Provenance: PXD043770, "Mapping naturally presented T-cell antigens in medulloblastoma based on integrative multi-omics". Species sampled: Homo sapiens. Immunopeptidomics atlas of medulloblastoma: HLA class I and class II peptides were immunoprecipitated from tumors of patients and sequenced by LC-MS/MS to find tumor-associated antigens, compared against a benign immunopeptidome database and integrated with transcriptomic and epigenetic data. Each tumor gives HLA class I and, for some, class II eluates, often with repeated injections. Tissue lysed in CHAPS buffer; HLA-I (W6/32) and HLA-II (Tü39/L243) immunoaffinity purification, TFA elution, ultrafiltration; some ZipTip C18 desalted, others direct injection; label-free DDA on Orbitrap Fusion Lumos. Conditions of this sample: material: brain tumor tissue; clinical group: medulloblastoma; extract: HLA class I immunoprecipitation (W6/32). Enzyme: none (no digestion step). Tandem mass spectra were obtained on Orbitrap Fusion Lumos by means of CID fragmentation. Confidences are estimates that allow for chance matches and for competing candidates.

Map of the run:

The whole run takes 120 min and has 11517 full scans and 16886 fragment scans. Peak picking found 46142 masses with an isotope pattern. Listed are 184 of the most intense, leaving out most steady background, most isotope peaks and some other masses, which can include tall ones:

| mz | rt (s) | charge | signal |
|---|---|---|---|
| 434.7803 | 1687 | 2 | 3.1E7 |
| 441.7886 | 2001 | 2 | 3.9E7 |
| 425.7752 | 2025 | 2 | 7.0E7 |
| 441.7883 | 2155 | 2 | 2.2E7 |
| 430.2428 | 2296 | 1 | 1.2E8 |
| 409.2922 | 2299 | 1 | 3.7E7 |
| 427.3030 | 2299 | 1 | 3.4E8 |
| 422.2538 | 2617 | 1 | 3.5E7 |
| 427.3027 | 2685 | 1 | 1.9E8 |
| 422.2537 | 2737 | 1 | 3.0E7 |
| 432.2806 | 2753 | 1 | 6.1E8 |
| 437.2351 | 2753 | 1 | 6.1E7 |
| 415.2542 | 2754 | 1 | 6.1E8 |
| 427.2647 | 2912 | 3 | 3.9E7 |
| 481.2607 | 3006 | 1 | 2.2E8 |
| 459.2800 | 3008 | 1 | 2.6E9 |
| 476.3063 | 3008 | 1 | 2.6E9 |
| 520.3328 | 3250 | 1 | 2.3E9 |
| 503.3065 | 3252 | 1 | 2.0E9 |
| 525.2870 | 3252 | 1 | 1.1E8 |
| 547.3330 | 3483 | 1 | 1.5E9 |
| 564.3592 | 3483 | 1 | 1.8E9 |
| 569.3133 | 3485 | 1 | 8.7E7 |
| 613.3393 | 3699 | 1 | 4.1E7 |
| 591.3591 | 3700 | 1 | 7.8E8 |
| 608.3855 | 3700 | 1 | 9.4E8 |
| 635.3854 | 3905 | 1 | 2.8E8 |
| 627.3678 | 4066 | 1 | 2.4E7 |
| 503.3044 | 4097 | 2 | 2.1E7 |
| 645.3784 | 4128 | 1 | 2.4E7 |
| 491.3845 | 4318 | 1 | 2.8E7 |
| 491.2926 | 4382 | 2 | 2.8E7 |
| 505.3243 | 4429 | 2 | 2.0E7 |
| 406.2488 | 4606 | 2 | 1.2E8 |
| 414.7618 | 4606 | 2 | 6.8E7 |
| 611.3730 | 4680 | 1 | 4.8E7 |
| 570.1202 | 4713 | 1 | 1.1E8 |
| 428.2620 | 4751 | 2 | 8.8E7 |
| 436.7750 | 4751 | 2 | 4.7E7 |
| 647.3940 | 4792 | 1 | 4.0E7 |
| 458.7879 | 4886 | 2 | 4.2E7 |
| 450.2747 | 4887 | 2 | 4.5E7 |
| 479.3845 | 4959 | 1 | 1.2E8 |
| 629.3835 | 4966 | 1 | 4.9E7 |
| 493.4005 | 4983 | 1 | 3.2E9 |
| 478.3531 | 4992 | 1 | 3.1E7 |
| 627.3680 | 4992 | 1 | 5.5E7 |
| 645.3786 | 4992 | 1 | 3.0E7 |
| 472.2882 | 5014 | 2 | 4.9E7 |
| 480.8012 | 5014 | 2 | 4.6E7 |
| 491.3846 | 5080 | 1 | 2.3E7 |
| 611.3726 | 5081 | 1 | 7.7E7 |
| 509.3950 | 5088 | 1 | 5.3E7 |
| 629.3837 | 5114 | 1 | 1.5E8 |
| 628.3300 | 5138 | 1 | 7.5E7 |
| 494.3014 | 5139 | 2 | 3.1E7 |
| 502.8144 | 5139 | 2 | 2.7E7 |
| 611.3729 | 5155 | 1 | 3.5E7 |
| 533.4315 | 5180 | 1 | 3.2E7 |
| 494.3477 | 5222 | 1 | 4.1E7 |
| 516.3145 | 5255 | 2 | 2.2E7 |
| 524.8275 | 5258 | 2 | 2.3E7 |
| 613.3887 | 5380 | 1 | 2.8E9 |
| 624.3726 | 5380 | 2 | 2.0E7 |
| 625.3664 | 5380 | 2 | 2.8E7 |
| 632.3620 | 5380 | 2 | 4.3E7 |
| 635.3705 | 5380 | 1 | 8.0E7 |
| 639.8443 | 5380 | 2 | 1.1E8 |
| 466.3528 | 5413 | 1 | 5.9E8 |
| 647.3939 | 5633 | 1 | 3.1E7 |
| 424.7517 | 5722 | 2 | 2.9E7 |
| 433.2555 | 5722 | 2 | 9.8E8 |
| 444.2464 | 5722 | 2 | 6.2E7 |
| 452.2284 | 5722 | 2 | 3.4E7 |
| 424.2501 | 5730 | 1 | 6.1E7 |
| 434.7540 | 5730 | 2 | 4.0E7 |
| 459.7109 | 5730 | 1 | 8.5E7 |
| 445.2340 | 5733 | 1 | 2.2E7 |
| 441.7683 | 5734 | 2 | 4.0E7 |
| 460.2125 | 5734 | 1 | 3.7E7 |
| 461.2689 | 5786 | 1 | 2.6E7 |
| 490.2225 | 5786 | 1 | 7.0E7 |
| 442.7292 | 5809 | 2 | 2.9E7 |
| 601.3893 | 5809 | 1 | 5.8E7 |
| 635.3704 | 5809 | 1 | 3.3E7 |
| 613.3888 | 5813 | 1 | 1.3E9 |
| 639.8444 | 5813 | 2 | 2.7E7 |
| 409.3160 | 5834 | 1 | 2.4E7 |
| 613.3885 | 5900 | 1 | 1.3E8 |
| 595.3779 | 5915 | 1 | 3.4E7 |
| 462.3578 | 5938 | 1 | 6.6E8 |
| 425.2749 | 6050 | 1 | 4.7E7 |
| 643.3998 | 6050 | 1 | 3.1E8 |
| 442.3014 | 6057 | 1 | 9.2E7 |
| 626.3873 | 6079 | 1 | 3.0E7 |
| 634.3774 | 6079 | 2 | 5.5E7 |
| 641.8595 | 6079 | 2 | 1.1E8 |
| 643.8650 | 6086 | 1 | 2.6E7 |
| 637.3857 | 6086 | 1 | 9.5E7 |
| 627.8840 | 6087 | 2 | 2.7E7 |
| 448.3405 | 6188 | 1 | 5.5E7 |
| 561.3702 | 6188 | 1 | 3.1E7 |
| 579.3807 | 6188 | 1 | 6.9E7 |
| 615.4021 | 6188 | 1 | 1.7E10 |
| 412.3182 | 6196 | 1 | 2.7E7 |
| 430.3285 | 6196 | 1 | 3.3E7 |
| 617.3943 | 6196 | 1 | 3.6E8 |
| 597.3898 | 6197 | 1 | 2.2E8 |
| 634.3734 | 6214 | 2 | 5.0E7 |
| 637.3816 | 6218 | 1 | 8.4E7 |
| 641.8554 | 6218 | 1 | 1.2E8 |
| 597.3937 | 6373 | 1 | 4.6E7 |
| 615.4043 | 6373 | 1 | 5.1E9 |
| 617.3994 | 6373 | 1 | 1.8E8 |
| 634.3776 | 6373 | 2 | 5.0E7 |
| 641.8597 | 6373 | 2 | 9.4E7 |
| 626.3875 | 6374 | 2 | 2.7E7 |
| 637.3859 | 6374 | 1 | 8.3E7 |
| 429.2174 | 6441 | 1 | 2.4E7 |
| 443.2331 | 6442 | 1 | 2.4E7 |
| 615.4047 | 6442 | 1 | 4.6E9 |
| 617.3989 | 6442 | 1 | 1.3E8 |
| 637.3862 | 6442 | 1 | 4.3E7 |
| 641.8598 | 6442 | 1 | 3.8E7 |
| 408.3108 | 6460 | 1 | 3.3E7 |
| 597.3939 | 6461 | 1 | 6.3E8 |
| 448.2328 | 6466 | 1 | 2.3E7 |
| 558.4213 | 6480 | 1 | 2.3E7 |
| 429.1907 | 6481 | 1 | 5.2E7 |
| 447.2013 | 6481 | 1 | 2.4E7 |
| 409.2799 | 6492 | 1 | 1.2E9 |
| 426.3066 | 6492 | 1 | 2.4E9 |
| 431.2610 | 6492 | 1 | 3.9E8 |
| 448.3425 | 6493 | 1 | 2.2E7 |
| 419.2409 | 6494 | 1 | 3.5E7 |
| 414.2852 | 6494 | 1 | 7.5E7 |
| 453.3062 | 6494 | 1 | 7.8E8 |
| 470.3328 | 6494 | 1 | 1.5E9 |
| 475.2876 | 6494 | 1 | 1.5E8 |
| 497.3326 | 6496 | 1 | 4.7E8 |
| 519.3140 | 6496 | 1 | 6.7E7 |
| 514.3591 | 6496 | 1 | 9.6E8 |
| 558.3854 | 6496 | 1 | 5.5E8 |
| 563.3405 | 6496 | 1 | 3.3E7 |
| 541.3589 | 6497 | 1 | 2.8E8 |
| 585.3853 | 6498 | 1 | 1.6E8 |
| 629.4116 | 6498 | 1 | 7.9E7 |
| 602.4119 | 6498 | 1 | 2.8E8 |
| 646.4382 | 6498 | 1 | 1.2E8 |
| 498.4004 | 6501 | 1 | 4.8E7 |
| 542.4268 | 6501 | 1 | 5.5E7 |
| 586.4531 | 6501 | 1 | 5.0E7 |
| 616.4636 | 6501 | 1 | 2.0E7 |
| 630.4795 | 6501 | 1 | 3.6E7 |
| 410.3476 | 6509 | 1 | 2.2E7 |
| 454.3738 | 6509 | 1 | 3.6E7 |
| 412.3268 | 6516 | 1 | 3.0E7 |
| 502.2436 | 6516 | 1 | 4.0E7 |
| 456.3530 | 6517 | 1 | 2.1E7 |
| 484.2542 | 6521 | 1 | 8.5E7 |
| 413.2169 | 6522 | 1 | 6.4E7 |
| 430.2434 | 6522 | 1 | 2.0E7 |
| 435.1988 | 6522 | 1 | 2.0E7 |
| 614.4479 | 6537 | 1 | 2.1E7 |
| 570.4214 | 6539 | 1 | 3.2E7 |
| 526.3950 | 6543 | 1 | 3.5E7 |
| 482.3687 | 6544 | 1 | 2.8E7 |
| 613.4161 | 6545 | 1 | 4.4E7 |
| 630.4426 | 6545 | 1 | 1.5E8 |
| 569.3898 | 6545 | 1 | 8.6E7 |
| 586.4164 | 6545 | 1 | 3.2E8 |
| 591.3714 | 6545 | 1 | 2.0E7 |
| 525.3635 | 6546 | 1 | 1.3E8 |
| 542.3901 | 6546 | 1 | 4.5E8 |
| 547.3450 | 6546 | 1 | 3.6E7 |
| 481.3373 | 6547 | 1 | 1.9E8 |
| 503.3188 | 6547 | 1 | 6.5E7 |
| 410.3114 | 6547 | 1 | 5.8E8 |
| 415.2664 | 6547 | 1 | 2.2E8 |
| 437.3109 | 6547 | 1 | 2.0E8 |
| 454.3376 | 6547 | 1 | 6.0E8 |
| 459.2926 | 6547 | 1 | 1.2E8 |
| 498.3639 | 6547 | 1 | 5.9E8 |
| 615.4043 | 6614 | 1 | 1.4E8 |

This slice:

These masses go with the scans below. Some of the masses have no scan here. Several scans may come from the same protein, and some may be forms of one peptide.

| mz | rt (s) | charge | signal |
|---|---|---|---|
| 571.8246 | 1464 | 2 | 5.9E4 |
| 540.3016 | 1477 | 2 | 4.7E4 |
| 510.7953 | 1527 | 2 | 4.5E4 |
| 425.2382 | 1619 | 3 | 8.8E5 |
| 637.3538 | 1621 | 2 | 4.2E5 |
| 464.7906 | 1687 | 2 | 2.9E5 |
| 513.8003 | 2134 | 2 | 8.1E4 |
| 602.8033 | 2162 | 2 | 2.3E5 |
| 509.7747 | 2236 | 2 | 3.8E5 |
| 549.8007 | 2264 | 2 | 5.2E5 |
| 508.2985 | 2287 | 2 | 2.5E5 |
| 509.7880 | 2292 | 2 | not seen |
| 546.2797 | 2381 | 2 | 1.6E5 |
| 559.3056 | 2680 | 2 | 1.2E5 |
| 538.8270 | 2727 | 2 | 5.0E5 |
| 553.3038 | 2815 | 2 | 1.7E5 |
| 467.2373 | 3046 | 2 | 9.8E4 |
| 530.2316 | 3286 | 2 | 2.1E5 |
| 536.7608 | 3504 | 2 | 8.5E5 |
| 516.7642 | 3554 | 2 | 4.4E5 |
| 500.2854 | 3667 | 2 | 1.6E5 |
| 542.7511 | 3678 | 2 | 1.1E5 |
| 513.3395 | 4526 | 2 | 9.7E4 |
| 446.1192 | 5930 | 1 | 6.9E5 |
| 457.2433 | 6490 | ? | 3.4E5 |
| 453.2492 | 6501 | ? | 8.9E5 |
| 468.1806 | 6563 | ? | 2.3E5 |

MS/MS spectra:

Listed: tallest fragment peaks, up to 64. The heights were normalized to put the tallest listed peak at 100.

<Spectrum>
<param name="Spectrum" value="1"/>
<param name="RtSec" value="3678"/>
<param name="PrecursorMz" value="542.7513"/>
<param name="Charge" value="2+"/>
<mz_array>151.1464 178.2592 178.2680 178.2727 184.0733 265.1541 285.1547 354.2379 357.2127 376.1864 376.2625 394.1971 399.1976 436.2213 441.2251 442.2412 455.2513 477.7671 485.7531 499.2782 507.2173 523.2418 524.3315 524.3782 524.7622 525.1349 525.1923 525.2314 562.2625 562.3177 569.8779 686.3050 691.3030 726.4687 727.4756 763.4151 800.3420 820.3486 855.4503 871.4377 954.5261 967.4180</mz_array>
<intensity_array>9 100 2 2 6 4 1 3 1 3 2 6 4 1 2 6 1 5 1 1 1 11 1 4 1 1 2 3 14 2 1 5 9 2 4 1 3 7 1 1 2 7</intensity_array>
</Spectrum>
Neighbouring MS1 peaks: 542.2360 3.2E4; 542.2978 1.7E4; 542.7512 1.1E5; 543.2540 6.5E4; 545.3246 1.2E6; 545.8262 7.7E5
Peak labels:
265.1541	y2
394.1971	y3
523.2418	y4
686.3050	y5
800.3420	y6
285.1547	b3
399.1976	b4
562.2625	b5
691.3030	b6
820.3486	b7
967.4180	b8
376.1864	y3-18
Peptide: GQVNYEEFV 99%
Protein: Calmodulin-1 (CALM1, P0DP23) (or a close relative)

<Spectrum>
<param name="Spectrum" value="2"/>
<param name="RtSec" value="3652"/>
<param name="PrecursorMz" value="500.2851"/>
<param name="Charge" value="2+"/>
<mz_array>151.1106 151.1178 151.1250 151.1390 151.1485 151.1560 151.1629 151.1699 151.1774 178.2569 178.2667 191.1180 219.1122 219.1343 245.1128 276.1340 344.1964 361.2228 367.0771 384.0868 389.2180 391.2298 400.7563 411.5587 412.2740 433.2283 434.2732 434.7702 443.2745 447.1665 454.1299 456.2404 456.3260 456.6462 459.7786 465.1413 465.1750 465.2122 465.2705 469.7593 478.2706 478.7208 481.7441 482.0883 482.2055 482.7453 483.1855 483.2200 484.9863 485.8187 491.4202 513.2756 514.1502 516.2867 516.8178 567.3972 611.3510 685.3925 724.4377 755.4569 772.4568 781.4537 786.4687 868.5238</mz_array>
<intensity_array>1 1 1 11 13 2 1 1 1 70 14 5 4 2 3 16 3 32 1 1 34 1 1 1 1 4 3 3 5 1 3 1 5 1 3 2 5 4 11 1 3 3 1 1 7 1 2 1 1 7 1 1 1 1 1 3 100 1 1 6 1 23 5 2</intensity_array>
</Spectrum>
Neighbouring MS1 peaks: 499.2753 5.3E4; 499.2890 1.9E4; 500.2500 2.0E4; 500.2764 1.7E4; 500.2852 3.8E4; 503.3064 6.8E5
Peak labels:
245.1128	y2
611.3510	y5
724.4377	y6
781.4537	y7
391.2298	y7^2+
219.1122	b2
276.1340	b3
389.2180	b4
755.4569	b7
191.1180	a2
361.2228	a4
Peptide: AFGLPRLPE 95%
Protein: Heat shock protein beta-1 (HSPB1, P04792)

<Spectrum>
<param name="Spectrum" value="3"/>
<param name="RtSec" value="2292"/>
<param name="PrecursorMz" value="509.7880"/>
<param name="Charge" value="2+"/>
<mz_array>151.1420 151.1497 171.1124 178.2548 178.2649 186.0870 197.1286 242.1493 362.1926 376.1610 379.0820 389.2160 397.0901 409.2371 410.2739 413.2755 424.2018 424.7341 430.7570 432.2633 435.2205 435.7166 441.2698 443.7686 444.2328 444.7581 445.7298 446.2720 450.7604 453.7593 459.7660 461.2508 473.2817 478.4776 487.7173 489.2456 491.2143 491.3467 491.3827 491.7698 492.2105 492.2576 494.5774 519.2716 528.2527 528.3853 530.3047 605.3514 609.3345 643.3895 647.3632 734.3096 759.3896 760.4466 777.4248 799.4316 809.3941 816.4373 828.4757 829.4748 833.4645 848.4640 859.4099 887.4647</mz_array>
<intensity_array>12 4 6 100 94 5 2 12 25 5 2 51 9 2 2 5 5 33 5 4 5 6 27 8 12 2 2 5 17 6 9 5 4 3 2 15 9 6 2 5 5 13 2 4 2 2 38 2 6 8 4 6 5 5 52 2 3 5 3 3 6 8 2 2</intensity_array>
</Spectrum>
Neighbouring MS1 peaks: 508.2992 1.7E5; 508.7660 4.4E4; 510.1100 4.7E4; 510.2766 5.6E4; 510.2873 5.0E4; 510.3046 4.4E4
Peak labels:
446.2720	y4
609.3345	y5
777.4248	y7
389.2160	y7^2+
848.4640	y8
424.7341	y8^2+
171.1124	b2
242.1493	b3
816.4373	b8
887.4647	b9
Peptide: VAAPAYSRAL 99%
Protein: Heat shock protein beta-1 (HSPB1, P04792)

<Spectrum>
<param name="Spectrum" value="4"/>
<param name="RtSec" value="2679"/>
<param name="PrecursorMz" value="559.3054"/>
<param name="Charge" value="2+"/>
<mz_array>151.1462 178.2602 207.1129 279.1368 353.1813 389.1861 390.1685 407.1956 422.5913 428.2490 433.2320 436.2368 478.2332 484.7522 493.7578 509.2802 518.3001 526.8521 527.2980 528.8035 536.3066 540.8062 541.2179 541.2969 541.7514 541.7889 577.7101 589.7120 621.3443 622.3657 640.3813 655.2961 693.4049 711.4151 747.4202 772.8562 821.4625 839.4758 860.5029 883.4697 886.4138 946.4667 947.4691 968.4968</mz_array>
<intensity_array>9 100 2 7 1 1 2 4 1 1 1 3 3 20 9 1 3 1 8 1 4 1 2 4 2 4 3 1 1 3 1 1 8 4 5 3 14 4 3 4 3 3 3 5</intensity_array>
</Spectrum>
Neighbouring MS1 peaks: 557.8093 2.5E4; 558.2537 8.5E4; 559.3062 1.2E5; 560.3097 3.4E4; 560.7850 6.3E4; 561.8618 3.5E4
Peak labels:
279.1368	y2
407.1956	y3
478.2332	y4
747.4202	y6
860.5029	y7
527.2980	b4
640.3813	b5
711.4151	b6
839.4758	b7
493.7578	b8^2+
389.1861	y3-18
390.1685	y3-17
353.1813	b3-18
509.2802	b4-18
622.3657	b5-18
693.4049	b6-18
821.4625	b7-18
968.4968	b8-18
484.7522	b8-18^2+
Peptide: EQIRLAQM(ox)I 99%
Protein: Ubiquitin-associated protein 2-like (UBAP2L, Q14157)

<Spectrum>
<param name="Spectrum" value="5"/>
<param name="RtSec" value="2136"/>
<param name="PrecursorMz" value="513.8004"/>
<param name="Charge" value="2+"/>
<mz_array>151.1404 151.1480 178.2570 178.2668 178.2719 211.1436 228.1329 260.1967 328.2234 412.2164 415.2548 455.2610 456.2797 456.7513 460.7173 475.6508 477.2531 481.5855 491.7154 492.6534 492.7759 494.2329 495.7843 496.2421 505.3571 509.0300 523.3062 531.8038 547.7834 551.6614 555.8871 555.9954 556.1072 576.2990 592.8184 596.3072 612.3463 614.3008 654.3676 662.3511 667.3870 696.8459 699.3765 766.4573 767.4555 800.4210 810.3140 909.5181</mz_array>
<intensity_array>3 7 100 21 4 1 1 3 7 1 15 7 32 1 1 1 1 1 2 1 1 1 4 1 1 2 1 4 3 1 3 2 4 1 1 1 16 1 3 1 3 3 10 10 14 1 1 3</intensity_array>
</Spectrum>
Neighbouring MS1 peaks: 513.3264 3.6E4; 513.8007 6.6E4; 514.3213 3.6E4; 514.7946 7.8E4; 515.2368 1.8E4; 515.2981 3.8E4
Peak labels:
328.2234	y3
415.2548	y4
612.3463	b5
699.3765	b6
909.5181	b8
455.2610	b8^2+
Peptide: KQQNISPLV 65%
Protein: Tumor necrosis factor ligand superfamily member 10 (TNFSF10, P50591), if the peptide is right

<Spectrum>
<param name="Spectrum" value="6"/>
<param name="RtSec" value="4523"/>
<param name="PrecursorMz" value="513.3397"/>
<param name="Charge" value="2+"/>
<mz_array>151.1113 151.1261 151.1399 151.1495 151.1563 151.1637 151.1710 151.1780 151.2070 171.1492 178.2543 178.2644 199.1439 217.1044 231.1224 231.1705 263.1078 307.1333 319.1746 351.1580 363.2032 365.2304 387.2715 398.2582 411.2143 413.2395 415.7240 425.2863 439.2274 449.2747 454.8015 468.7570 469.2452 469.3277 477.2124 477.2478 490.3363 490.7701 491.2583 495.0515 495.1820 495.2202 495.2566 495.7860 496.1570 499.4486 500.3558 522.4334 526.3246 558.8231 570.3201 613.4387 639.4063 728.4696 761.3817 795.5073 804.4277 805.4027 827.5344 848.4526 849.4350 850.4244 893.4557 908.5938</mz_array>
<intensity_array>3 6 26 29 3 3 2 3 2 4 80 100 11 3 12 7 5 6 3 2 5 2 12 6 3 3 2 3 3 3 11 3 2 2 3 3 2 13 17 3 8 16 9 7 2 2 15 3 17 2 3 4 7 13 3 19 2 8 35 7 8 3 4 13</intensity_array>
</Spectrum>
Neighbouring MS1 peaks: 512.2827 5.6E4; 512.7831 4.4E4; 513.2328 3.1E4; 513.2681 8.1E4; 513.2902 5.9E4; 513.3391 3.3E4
Peak labels:
231.1705	y2
387.2715	y3
500.3558	y4
613.4387	y5
728.4696	y6
827.5344	y7
199.1439	b2
413.2395	b4
526.3246	b5
639.4063	b6
795.5073	b7
398.2582	b7^2+
908.5938	b8
454.8015	b8^2+
171.1492	a2
Peptide: VVVDLIRLV 99%
Protein: Protein EFR3 homolog B (EFR3B, Q9Y2G0)

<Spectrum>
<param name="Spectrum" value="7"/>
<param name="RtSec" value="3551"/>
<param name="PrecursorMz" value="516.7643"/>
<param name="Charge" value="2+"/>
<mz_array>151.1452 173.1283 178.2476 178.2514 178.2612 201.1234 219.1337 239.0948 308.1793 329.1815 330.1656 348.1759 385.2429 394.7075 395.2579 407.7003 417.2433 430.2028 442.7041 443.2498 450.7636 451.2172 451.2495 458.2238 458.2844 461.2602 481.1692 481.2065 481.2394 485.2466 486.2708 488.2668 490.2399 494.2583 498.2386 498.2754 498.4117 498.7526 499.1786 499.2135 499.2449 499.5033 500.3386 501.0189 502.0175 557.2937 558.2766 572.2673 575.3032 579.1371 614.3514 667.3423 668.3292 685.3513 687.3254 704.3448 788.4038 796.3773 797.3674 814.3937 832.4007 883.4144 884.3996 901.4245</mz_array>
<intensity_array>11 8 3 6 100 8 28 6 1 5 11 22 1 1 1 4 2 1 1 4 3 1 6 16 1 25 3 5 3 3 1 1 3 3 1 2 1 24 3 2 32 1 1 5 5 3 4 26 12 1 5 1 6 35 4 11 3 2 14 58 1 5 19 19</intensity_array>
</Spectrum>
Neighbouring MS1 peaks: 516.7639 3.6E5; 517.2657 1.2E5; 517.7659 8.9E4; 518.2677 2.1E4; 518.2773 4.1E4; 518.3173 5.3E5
Peak labels:
219.1337	y2
348.1759	y3
461.2602	y4
575.3032	y5
704.3448	y6
832.4007	y7
201.1234	b2
329.1815	b3
458.2238	b4
572.2673	b5
685.3513	b6
814.3937	b7
901.4245	b8
330.1656	y3-18
443.2498	y4-18
557.2937	y5-18
558.2766	y5-17
687.3254	y6-17
667.3423	b6-18
668.3292	b6-17
796.3773	b7-18
797.3674	b7-17
883.4144	b8-18
884.3996	b8-17
173.1283	a2
Peptide: SLQENLESL 99%
Protein: Nestin (NES, P48681)

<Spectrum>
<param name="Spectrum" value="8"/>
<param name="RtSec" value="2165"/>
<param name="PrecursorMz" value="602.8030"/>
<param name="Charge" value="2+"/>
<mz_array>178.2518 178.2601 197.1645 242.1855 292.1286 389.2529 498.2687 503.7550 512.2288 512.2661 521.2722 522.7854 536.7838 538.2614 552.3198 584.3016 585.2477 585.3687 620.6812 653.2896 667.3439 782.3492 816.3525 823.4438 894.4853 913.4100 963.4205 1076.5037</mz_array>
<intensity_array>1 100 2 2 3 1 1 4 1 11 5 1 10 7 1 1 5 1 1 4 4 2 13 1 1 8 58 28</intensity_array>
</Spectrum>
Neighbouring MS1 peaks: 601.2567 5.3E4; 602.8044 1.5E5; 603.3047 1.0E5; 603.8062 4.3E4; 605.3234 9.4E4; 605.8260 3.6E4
Peak labels:
538.2614	y4
653.2896	y5
816.3525	y6
963.4205	y7
1076.5037	y8
242.1855	b2
389.2529	b3
552.3198	b4
667.3439	b5
823.4438	b6
894.4853	b7
512.2661	b8^2+
503.7550	b8-17^2+
Peptide: KIFYDRAEY 99%
Protein: Helicase MOV-10 (MOV10, Q9HCE1)

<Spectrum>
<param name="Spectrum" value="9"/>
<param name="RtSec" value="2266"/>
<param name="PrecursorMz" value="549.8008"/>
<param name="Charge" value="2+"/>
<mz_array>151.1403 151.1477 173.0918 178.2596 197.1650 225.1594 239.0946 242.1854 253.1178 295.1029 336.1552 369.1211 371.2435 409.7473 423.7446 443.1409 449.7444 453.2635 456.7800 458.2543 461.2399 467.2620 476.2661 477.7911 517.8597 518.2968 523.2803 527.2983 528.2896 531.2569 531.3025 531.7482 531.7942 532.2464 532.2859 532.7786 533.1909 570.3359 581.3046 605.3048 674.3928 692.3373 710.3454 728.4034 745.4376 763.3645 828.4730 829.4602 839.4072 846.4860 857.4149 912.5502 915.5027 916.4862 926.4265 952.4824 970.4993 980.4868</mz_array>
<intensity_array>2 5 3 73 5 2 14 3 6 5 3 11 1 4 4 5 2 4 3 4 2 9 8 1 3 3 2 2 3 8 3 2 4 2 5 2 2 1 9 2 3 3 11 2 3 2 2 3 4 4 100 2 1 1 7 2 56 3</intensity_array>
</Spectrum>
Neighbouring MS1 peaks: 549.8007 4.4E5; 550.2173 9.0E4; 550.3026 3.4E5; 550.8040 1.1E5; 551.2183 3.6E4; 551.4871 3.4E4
Peak labels:
253.1178	y2
581.3046	y5
710.3454	y6
857.4149	y7
970.4993	y8
242.1854	b2
518.2968	b4
674.3928	b5
745.4376	b6
846.4860	b7
423.7446	b7^2+
467.2620	b8^2+
336.1552	y3-18
692.3373	y6-18
839.4072	y7-18
952.4824	y8-18
225.1594	b2-17
371.2435	b3-18
728.4034	b6-17
828.4730	b7-18
829.4602	b7-17
915.5027	b8-18
916.4862	b8-17
458.2543	b8-18^2+
173.0918	internal-AT
Peptide: KIFERATSF 99%
Protein: Rho GTPase-activating protein 29 (ARHGAP29, Q52LW3)

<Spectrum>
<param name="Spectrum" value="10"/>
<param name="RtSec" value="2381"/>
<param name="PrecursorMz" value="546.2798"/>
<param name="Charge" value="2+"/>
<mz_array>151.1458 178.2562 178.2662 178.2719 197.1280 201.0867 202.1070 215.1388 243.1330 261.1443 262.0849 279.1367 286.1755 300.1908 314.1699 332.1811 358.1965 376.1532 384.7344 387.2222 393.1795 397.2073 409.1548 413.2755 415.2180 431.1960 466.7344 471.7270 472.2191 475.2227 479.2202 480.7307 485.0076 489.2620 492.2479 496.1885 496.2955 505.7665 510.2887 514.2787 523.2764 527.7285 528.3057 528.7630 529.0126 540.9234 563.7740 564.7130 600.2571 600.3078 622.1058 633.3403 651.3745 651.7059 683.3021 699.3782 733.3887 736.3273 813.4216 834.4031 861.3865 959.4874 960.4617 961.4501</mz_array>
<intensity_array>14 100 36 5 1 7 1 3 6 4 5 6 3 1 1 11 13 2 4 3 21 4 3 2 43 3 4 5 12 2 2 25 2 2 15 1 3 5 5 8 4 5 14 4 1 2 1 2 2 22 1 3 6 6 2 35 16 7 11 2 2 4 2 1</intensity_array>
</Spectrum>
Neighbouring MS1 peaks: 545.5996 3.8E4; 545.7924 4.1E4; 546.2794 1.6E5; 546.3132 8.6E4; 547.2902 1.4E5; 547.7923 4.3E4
Peak labels:
279.1367	y2
393.1795	y3
492.2479	y4
834.4031	y7
600.3078	b5
699.3782	b6
813.4216	b7
960.4617	b8
480.7307	b8^2+
215.1388	y2-64
376.1532	y3-17
475.2227	y4-17
471.7270	b8-18^2+
472.2191	b8-17^2+
514.2787	prec-64^2+
Peptide: TRNDIVNM(ox)L 99%
Protein: Ras-related protein Rab-18 (RAB18, Q9NP72)

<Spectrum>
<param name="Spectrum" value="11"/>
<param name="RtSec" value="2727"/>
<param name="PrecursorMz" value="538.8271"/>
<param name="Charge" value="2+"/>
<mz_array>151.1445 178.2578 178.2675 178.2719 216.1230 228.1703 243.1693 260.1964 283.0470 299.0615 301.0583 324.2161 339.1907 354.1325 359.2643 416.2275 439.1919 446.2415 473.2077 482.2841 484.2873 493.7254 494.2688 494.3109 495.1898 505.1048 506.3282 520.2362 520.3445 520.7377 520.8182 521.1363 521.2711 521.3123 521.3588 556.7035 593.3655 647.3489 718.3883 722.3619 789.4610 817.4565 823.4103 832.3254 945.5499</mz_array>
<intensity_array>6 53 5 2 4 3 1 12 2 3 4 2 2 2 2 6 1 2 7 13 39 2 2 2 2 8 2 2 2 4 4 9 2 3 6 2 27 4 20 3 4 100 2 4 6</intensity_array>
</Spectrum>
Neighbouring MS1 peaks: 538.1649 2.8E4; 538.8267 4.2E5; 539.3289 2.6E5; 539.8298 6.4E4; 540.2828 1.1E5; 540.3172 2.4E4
Peak labels:
260.1964	y2
359.2643	y3
593.3655	y5
484.2873	b4
647.3489	b5
718.3883	b6
817.4565	b7
945.5499	b8
243.1693	y2-17
789.4610	a7
228.1703	internal-VK
Peptide: RVIDYAVKI 99%
Protein: Electron transfer flavoprotein subunit beta (ETFB, P38117)

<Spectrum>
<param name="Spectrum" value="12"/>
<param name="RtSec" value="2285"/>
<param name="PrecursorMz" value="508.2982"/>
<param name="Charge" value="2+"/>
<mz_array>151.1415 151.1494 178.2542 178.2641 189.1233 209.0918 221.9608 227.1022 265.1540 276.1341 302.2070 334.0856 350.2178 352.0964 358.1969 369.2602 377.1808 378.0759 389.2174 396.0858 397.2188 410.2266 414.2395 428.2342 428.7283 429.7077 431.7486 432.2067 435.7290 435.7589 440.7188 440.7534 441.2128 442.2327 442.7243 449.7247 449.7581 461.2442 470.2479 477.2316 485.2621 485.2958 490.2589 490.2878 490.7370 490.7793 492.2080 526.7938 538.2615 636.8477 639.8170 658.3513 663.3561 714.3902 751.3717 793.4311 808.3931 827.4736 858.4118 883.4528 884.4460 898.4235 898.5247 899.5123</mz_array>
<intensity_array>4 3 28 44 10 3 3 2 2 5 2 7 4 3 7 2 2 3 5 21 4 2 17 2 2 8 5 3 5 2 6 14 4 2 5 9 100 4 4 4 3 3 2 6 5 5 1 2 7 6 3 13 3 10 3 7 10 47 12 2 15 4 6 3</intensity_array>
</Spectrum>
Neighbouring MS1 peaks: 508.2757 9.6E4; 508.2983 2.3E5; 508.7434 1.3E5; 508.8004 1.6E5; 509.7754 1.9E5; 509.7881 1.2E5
Peak labels:
189.1233	y2
302.2070	y3
714.3902	b6
827.4736	b7
414.2395	b7^2+
449.7581	b8^2+
440.7534	b8-18^2+
Peptide: RQQSTLIAV 85%
Protein: Histone deacetylase 5 (HDAC5, Q9UQL6)

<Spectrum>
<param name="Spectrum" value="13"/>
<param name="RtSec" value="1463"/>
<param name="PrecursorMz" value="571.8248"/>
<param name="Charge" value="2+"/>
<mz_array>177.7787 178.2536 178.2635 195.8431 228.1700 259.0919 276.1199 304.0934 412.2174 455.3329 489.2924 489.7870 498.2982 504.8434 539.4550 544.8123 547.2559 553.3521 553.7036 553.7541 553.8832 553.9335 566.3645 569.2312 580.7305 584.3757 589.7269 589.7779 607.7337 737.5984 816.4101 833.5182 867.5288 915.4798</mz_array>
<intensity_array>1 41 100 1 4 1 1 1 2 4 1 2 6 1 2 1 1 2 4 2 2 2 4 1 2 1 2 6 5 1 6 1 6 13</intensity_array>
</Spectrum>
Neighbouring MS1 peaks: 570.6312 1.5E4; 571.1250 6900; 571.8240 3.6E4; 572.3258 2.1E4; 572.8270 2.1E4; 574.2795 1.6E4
Peak labels:
276.1199	y2
816.4101	y7
915.4798	y8
228.1700	b2
455.3329	b4
584.3757	b5
867.5288	b8
498.2982	b9^2+
259.0919	y2-17
566.3645	b5-18
489.2924	b9-18^2+
489.7870	b9-17^2+
412.2174	internal-PSVQ
Peptide: VKVKEPSVQE 99%
Protein: Serine/arginine repetitive matrix protein 1 (SRRM1, Q8IYB3)

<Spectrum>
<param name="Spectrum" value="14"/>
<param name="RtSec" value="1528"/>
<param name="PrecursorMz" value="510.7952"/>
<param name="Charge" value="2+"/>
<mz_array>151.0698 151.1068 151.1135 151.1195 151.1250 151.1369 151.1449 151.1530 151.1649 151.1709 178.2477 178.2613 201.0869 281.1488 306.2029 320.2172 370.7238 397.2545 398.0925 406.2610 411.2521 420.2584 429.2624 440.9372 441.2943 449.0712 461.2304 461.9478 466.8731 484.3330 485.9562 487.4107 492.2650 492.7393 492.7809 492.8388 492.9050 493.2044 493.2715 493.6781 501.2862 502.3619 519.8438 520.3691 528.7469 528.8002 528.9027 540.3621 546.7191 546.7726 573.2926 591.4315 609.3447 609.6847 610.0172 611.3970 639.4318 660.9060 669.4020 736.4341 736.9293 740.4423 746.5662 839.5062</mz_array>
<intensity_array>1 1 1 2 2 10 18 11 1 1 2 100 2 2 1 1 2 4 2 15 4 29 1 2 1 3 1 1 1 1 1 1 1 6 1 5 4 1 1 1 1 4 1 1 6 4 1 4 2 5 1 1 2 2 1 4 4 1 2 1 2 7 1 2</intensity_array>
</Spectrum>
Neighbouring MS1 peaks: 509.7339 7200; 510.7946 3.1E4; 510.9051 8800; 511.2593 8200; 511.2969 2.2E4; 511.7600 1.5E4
Peak labels:
281.1488	y2
441.2943	b4
540.3621	b5
611.3970	b6
306.2029	b6^2+
740.4423	b7
370.7238	b7^2+
839.5062	b8
420.2584	b8^2+
411.2521	b8-18^2+
Peptide: GRKVVAEVY 99%
Protein: Poly(U)-binding-splicing factor PUF60 (PUF60, Q9UHX1)

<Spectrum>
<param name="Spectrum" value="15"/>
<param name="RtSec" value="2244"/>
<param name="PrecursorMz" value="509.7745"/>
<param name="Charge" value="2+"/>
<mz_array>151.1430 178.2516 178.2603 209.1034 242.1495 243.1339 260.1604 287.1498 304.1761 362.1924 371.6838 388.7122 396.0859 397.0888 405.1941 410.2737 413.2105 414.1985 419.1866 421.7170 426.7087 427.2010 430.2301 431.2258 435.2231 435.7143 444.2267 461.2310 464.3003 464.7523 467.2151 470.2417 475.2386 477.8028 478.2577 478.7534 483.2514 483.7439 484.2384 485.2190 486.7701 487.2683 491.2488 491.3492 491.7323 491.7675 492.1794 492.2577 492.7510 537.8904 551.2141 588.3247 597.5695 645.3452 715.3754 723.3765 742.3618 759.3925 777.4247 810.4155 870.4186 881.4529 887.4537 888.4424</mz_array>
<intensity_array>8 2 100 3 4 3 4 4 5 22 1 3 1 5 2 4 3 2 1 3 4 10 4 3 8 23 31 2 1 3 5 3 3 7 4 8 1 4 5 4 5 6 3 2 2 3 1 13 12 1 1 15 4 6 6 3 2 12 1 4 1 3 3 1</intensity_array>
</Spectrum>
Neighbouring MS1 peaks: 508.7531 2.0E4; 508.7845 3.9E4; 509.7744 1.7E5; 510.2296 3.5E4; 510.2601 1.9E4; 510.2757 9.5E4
Peak labels:
260.1604	y2
431.2258	y4
715.3754	y7
304.1761	b2
475.2386	b4
588.3247	b5
645.3452	b6
759.3925	b7
887.4537	b8
444.2267	b8^2+
242.1495	y2-18
243.1339	y2-17
414.1985	y4-17
287.1498	b2-17
742.3618	b7-17
371.6838	b7-17^2+
870.4186	b8-17
435.2231	b8-18^2+
435.7143	b8-17^2+
Peptide: FRNGLGNQL 99%
Protein: Threonylcarbamoyladenosine tRNA methylthiotransferase (CDKAL1, Q5VV42)

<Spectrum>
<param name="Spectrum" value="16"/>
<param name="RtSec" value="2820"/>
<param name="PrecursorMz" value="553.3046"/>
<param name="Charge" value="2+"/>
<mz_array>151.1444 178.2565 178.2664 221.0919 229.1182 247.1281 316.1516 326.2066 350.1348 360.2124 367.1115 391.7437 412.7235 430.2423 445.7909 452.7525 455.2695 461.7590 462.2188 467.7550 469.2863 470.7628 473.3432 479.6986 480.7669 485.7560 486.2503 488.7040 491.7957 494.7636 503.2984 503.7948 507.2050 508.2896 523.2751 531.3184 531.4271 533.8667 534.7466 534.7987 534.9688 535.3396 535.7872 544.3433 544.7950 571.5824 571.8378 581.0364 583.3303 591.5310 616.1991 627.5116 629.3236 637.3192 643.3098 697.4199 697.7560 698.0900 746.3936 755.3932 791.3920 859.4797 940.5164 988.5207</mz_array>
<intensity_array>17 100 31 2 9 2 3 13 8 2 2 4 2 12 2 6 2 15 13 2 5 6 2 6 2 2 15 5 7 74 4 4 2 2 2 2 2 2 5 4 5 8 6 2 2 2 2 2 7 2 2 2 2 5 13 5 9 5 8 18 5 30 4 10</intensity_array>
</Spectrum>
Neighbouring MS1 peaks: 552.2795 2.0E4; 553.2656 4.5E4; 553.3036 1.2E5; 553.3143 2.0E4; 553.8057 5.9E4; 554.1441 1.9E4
Peak labels:
247.1281	y2
360.2124	y3
523.2751	y4
455.2695	b4
583.3303	b5
746.3936	b6
859.4797	b7
430.2423	b7^2+
988.5207	b8
494.7636	b8^2+
229.1182	y2-18
485.7560	b8-18^2+
486.2503	b8-17^2+
544.7950	prec-17^2+
Peptide: RINAQYLEV 90%
Protein: HAUS augmin-like complex subunit 4 (HAUS4, Q9H6D7)
Likely co-fragmented peptide: GYEPPVQESV/2 at m/z 552.76, with b2 221.0919, b3 350.1348, y4 462.2188, b6 643.3098, y7 755.3932

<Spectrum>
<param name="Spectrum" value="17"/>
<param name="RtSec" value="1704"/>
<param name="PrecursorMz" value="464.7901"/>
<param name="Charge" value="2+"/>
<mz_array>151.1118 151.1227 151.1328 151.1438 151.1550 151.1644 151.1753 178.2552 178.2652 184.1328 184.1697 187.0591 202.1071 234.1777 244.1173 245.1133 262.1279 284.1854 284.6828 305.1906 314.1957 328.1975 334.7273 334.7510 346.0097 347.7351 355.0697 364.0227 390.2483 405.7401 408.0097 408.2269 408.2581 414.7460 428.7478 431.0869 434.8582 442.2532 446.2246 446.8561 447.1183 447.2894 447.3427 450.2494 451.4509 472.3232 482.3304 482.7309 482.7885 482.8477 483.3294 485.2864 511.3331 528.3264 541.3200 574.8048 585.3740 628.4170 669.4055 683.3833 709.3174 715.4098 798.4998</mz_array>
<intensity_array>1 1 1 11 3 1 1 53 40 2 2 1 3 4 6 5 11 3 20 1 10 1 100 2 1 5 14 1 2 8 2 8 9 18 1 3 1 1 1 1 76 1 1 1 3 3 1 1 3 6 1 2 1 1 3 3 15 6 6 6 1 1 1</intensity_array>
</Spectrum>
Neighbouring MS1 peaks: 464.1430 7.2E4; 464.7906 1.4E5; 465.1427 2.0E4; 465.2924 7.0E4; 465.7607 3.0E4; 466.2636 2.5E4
Peak labels: no ion series assigned
Peptide: no peptide assigned

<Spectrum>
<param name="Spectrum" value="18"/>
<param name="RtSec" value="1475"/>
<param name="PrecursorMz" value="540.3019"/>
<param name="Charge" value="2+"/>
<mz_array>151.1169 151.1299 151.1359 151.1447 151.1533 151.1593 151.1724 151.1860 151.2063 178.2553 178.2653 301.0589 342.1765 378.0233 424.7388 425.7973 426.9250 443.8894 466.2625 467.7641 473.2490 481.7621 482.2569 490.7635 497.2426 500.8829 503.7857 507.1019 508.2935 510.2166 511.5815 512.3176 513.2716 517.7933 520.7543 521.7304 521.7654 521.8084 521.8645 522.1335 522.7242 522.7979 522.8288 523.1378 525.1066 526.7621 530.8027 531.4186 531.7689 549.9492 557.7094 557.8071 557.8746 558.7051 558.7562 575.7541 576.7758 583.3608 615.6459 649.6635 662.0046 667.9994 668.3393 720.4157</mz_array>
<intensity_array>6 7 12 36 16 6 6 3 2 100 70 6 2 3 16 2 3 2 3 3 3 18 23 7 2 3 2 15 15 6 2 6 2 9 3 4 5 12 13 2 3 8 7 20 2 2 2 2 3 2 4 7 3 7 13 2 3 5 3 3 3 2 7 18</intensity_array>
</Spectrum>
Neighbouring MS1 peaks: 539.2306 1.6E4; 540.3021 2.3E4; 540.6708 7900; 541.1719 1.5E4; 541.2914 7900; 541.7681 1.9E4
Peak labels:
497.2426	y4
512.3176	b4
583.3608	b5
720.4157	b6
424.7388	b7^2+
481.7621	b8^2+
342.1765	y3-18
473.2490	b8-17^2+
Peptide: RILEAHQNV 90%
Protein: Fermitin family homolog 3 (FERMT3, Q86UX7) (or a close relative)

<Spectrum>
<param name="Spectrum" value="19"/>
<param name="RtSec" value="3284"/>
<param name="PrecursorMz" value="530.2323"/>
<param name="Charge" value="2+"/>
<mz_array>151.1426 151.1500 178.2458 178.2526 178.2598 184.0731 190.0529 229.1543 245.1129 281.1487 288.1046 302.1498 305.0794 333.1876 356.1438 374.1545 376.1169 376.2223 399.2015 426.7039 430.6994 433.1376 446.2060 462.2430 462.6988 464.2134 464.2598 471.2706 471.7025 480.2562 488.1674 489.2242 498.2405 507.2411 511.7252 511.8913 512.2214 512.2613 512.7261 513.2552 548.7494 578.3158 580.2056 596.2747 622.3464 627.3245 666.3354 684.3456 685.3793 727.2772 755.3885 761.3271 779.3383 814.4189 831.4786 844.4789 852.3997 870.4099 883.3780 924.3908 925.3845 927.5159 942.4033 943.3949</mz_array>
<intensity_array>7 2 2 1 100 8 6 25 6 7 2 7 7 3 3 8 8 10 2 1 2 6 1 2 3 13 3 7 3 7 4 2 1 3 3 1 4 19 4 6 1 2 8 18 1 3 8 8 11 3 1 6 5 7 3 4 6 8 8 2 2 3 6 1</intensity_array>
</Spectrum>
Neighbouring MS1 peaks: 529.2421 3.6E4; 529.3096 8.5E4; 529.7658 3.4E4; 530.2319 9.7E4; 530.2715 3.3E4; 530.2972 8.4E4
Peak labels:
333.1876	y3
480.2562	y4
627.3245	y5
684.3456	y6
755.3885	y7
870.4099	y8
190.0529	b1
305.0794	b2
376.1169	b3
433.1376	b4
580.2056	b5
727.2772	b6
883.3780	b7
462.2430	y4-18
666.3354	y6-18
852.3997	y8-18
426.7039	y8-18^2+
Peptide: (ac)-M(ox)DAGFFRGT 99%
Protein: Serine/arginine repetitive matrix protein 1 (SRRM1, Q8IYB3)
Likely co-fragmented peptide: TFNTPAM(ox)YV/2 at m/z 530.24, with y2 281.1487, b4 464.2134, y5 596.2747, b7 779.3383, b8 942.4033

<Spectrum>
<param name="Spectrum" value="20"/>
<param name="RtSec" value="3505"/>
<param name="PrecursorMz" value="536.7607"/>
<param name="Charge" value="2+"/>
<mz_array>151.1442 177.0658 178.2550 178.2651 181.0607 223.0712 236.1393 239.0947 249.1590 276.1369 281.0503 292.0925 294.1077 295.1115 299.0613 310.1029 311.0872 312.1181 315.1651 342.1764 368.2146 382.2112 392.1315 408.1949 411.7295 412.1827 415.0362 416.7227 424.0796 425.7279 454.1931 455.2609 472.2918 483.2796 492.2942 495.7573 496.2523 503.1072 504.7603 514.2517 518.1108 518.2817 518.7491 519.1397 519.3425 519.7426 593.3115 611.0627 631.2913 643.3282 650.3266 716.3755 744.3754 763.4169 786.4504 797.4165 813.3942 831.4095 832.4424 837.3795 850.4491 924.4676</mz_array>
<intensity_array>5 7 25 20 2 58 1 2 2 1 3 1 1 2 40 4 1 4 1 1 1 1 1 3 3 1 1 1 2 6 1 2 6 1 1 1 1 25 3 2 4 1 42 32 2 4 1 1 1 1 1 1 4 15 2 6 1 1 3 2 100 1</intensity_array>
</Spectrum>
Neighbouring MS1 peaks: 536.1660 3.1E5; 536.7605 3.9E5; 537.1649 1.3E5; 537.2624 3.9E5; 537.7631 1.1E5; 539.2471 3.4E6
Peak labels:
223.0712	y2
310.1029	y3
276.1369	b3
650.3266	b6
763.4169	b7
850.4491	b8
292.0925	y3-18
837.3795	y8-17
832.4424	b8-18
Peptide: FAGFNLLSCT 50%
Protein: Olfactory receptor 5AU1 (OR5AU1, Q8NGC0), if the peptide is right

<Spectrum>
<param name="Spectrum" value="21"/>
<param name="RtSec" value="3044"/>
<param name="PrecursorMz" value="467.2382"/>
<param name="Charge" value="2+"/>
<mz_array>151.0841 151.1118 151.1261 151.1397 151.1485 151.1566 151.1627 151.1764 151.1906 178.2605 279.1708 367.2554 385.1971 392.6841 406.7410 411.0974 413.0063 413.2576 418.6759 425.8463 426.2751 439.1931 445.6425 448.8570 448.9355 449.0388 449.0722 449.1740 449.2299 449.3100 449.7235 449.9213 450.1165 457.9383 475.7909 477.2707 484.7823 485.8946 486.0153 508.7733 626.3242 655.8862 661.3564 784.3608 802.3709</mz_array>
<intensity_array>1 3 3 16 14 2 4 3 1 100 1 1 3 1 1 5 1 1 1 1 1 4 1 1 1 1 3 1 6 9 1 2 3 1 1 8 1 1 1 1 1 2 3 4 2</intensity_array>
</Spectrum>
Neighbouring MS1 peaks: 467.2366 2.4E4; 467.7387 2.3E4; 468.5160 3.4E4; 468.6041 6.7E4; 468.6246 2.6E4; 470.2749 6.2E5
Peak labels:
279.1708	y2
477.2707	y4
661.3564	y6
802.3709	b8
439.1931	b5-18
784.3608	b8-18
Peptide: GQSPSPTFI 90%
Protein: Protein Tob2 (TOB2, Q14106)

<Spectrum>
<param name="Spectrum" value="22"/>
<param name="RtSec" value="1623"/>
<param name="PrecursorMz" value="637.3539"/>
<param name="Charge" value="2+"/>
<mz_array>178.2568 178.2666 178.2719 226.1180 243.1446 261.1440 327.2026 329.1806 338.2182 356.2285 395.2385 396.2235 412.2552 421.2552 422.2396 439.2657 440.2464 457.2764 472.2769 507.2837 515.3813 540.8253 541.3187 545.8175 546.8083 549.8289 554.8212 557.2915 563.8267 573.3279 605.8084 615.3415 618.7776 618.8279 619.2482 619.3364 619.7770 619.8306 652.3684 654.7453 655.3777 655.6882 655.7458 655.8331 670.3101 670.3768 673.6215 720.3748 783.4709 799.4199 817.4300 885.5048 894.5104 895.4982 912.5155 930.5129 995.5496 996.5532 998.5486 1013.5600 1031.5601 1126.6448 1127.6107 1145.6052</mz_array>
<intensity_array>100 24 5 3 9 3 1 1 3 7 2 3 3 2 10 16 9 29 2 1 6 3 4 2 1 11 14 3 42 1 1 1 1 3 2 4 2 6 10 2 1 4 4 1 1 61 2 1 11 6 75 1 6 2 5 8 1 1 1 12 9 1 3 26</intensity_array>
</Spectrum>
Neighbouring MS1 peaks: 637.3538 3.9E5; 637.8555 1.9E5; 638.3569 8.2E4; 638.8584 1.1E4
Peak labels:
261.1440	y2
720.3748	y6
817.4300	y7
930.5129	y8
1031.5601	y9
1145.6052	y10
243.1446	b2
457.2764	b4
655.3777	b6
783.4709	b7
912.5155	b8
1013.5600	b9
507.2837	b9^2+
1126.6448	b10
563.8267	b10^2+
799.4199	y7-18
226.1180	b2-17
439.2657	b4-18
440.2464	b4-17
894.5104	b8-18
995.5496	b9-18
554.8212	b10-18^2+
327.2026	internal-PTK
329.1806	internal-NTL
472.2769	internal-KETI
557.2915	internal-PTKET
670.3768	internal-PTKETI
996.5532	b9-18 iso1
Peptide: KNTLPTKETIE 99%
Protein: Thymosin beta-10 (TMSB10, P63313)

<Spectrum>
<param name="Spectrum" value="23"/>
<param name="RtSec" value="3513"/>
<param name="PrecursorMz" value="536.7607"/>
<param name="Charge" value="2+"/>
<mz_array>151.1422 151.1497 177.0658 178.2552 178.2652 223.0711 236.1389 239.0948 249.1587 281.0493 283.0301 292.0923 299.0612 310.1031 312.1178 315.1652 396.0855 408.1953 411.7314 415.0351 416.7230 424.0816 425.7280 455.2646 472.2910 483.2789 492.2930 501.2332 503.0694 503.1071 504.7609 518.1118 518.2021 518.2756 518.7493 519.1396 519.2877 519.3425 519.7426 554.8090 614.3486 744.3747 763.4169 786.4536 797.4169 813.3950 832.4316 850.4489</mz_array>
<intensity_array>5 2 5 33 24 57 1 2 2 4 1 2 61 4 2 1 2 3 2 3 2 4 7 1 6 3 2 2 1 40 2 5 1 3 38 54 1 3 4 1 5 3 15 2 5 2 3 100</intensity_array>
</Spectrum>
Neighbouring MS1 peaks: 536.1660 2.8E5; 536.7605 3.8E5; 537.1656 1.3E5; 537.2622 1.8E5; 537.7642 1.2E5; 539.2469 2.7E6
Peak labels: no ion series assigned
Peptide: no peptide assigned

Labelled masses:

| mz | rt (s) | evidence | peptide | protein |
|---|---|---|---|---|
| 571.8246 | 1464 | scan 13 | VKVKEPSVQE | SRRM1 |
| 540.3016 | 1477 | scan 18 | RILEAHQNV | FERMT3 (or a close relative) |
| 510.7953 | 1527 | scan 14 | GRKVVAEVY | PUF60 |
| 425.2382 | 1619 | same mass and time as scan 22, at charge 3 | KNTLPTKETIE | TMSB10 |
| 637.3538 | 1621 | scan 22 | KNTLPTKETIE | TMSB10 |
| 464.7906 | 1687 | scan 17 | unlabelled | - |
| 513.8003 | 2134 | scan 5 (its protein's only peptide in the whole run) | KQQNISPLV (uncertain) | TNFSF10, if the peptide is right (rests on one peptide) |
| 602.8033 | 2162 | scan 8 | KIFYDRAEY | MOV10 |
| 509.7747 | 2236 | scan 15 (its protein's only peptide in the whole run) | FRNGLGNQL | CDKAL1 (rests on one peptide) |
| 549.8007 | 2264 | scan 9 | KIFERATSF | ARHGAP29 |
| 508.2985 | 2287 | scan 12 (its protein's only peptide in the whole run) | RQQSTLIAV | HDAC5 (rests on one peptide) |
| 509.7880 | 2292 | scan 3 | VAAPAYSRAL | HSPB1 |
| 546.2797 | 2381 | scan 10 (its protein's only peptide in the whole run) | TRNDIVNM(ox)L | RAB18 (rests on one peptide) |
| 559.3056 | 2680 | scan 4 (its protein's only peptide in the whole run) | EQIRLAQM(ox)I | UBAP2L (rests on one peptide) |
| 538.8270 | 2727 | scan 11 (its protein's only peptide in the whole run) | RVIDYAVKI | ETFB (rests on one peptide) |
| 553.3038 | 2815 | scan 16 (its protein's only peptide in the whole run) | RINAQYLEV | HAUS4 (rests on one peptide) |
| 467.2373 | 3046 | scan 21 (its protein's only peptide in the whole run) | GQSPSPTFI | TOB2 (rests on one peptide) |
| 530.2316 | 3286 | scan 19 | (ac)-M(ox)DAGFFRGT | SRRM1 |
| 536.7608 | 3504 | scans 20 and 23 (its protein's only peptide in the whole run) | FAGFNLLSCT (uncertain) | OR5AU1, if the peptide is right (rests on one peptide) |
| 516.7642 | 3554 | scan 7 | SLQENLESL | NES |
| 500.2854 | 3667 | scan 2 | AFGLPRLPE | HSPB1 |
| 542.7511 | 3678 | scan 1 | GQVNYEEFV | CALM1 (or a close relative) |
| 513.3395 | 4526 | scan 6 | VVVDLIRLV | EFR3B |
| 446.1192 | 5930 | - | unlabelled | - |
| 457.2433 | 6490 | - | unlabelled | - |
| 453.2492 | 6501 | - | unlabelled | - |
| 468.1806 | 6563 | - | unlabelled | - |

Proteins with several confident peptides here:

- Scans 2 and 3: 2 peptides of Heat shock protein beta-1 (HSPB1, P04792). These scans cover residues 32-40 and 68-77 of its 205 residues.
- Scans 13 and 19: 2 peptides of Serine/arginine repetitive matrix protein 1 (SRRM1, Q8IYB3). These scans cover residues 1-9 and 228-237 of its 904 residues.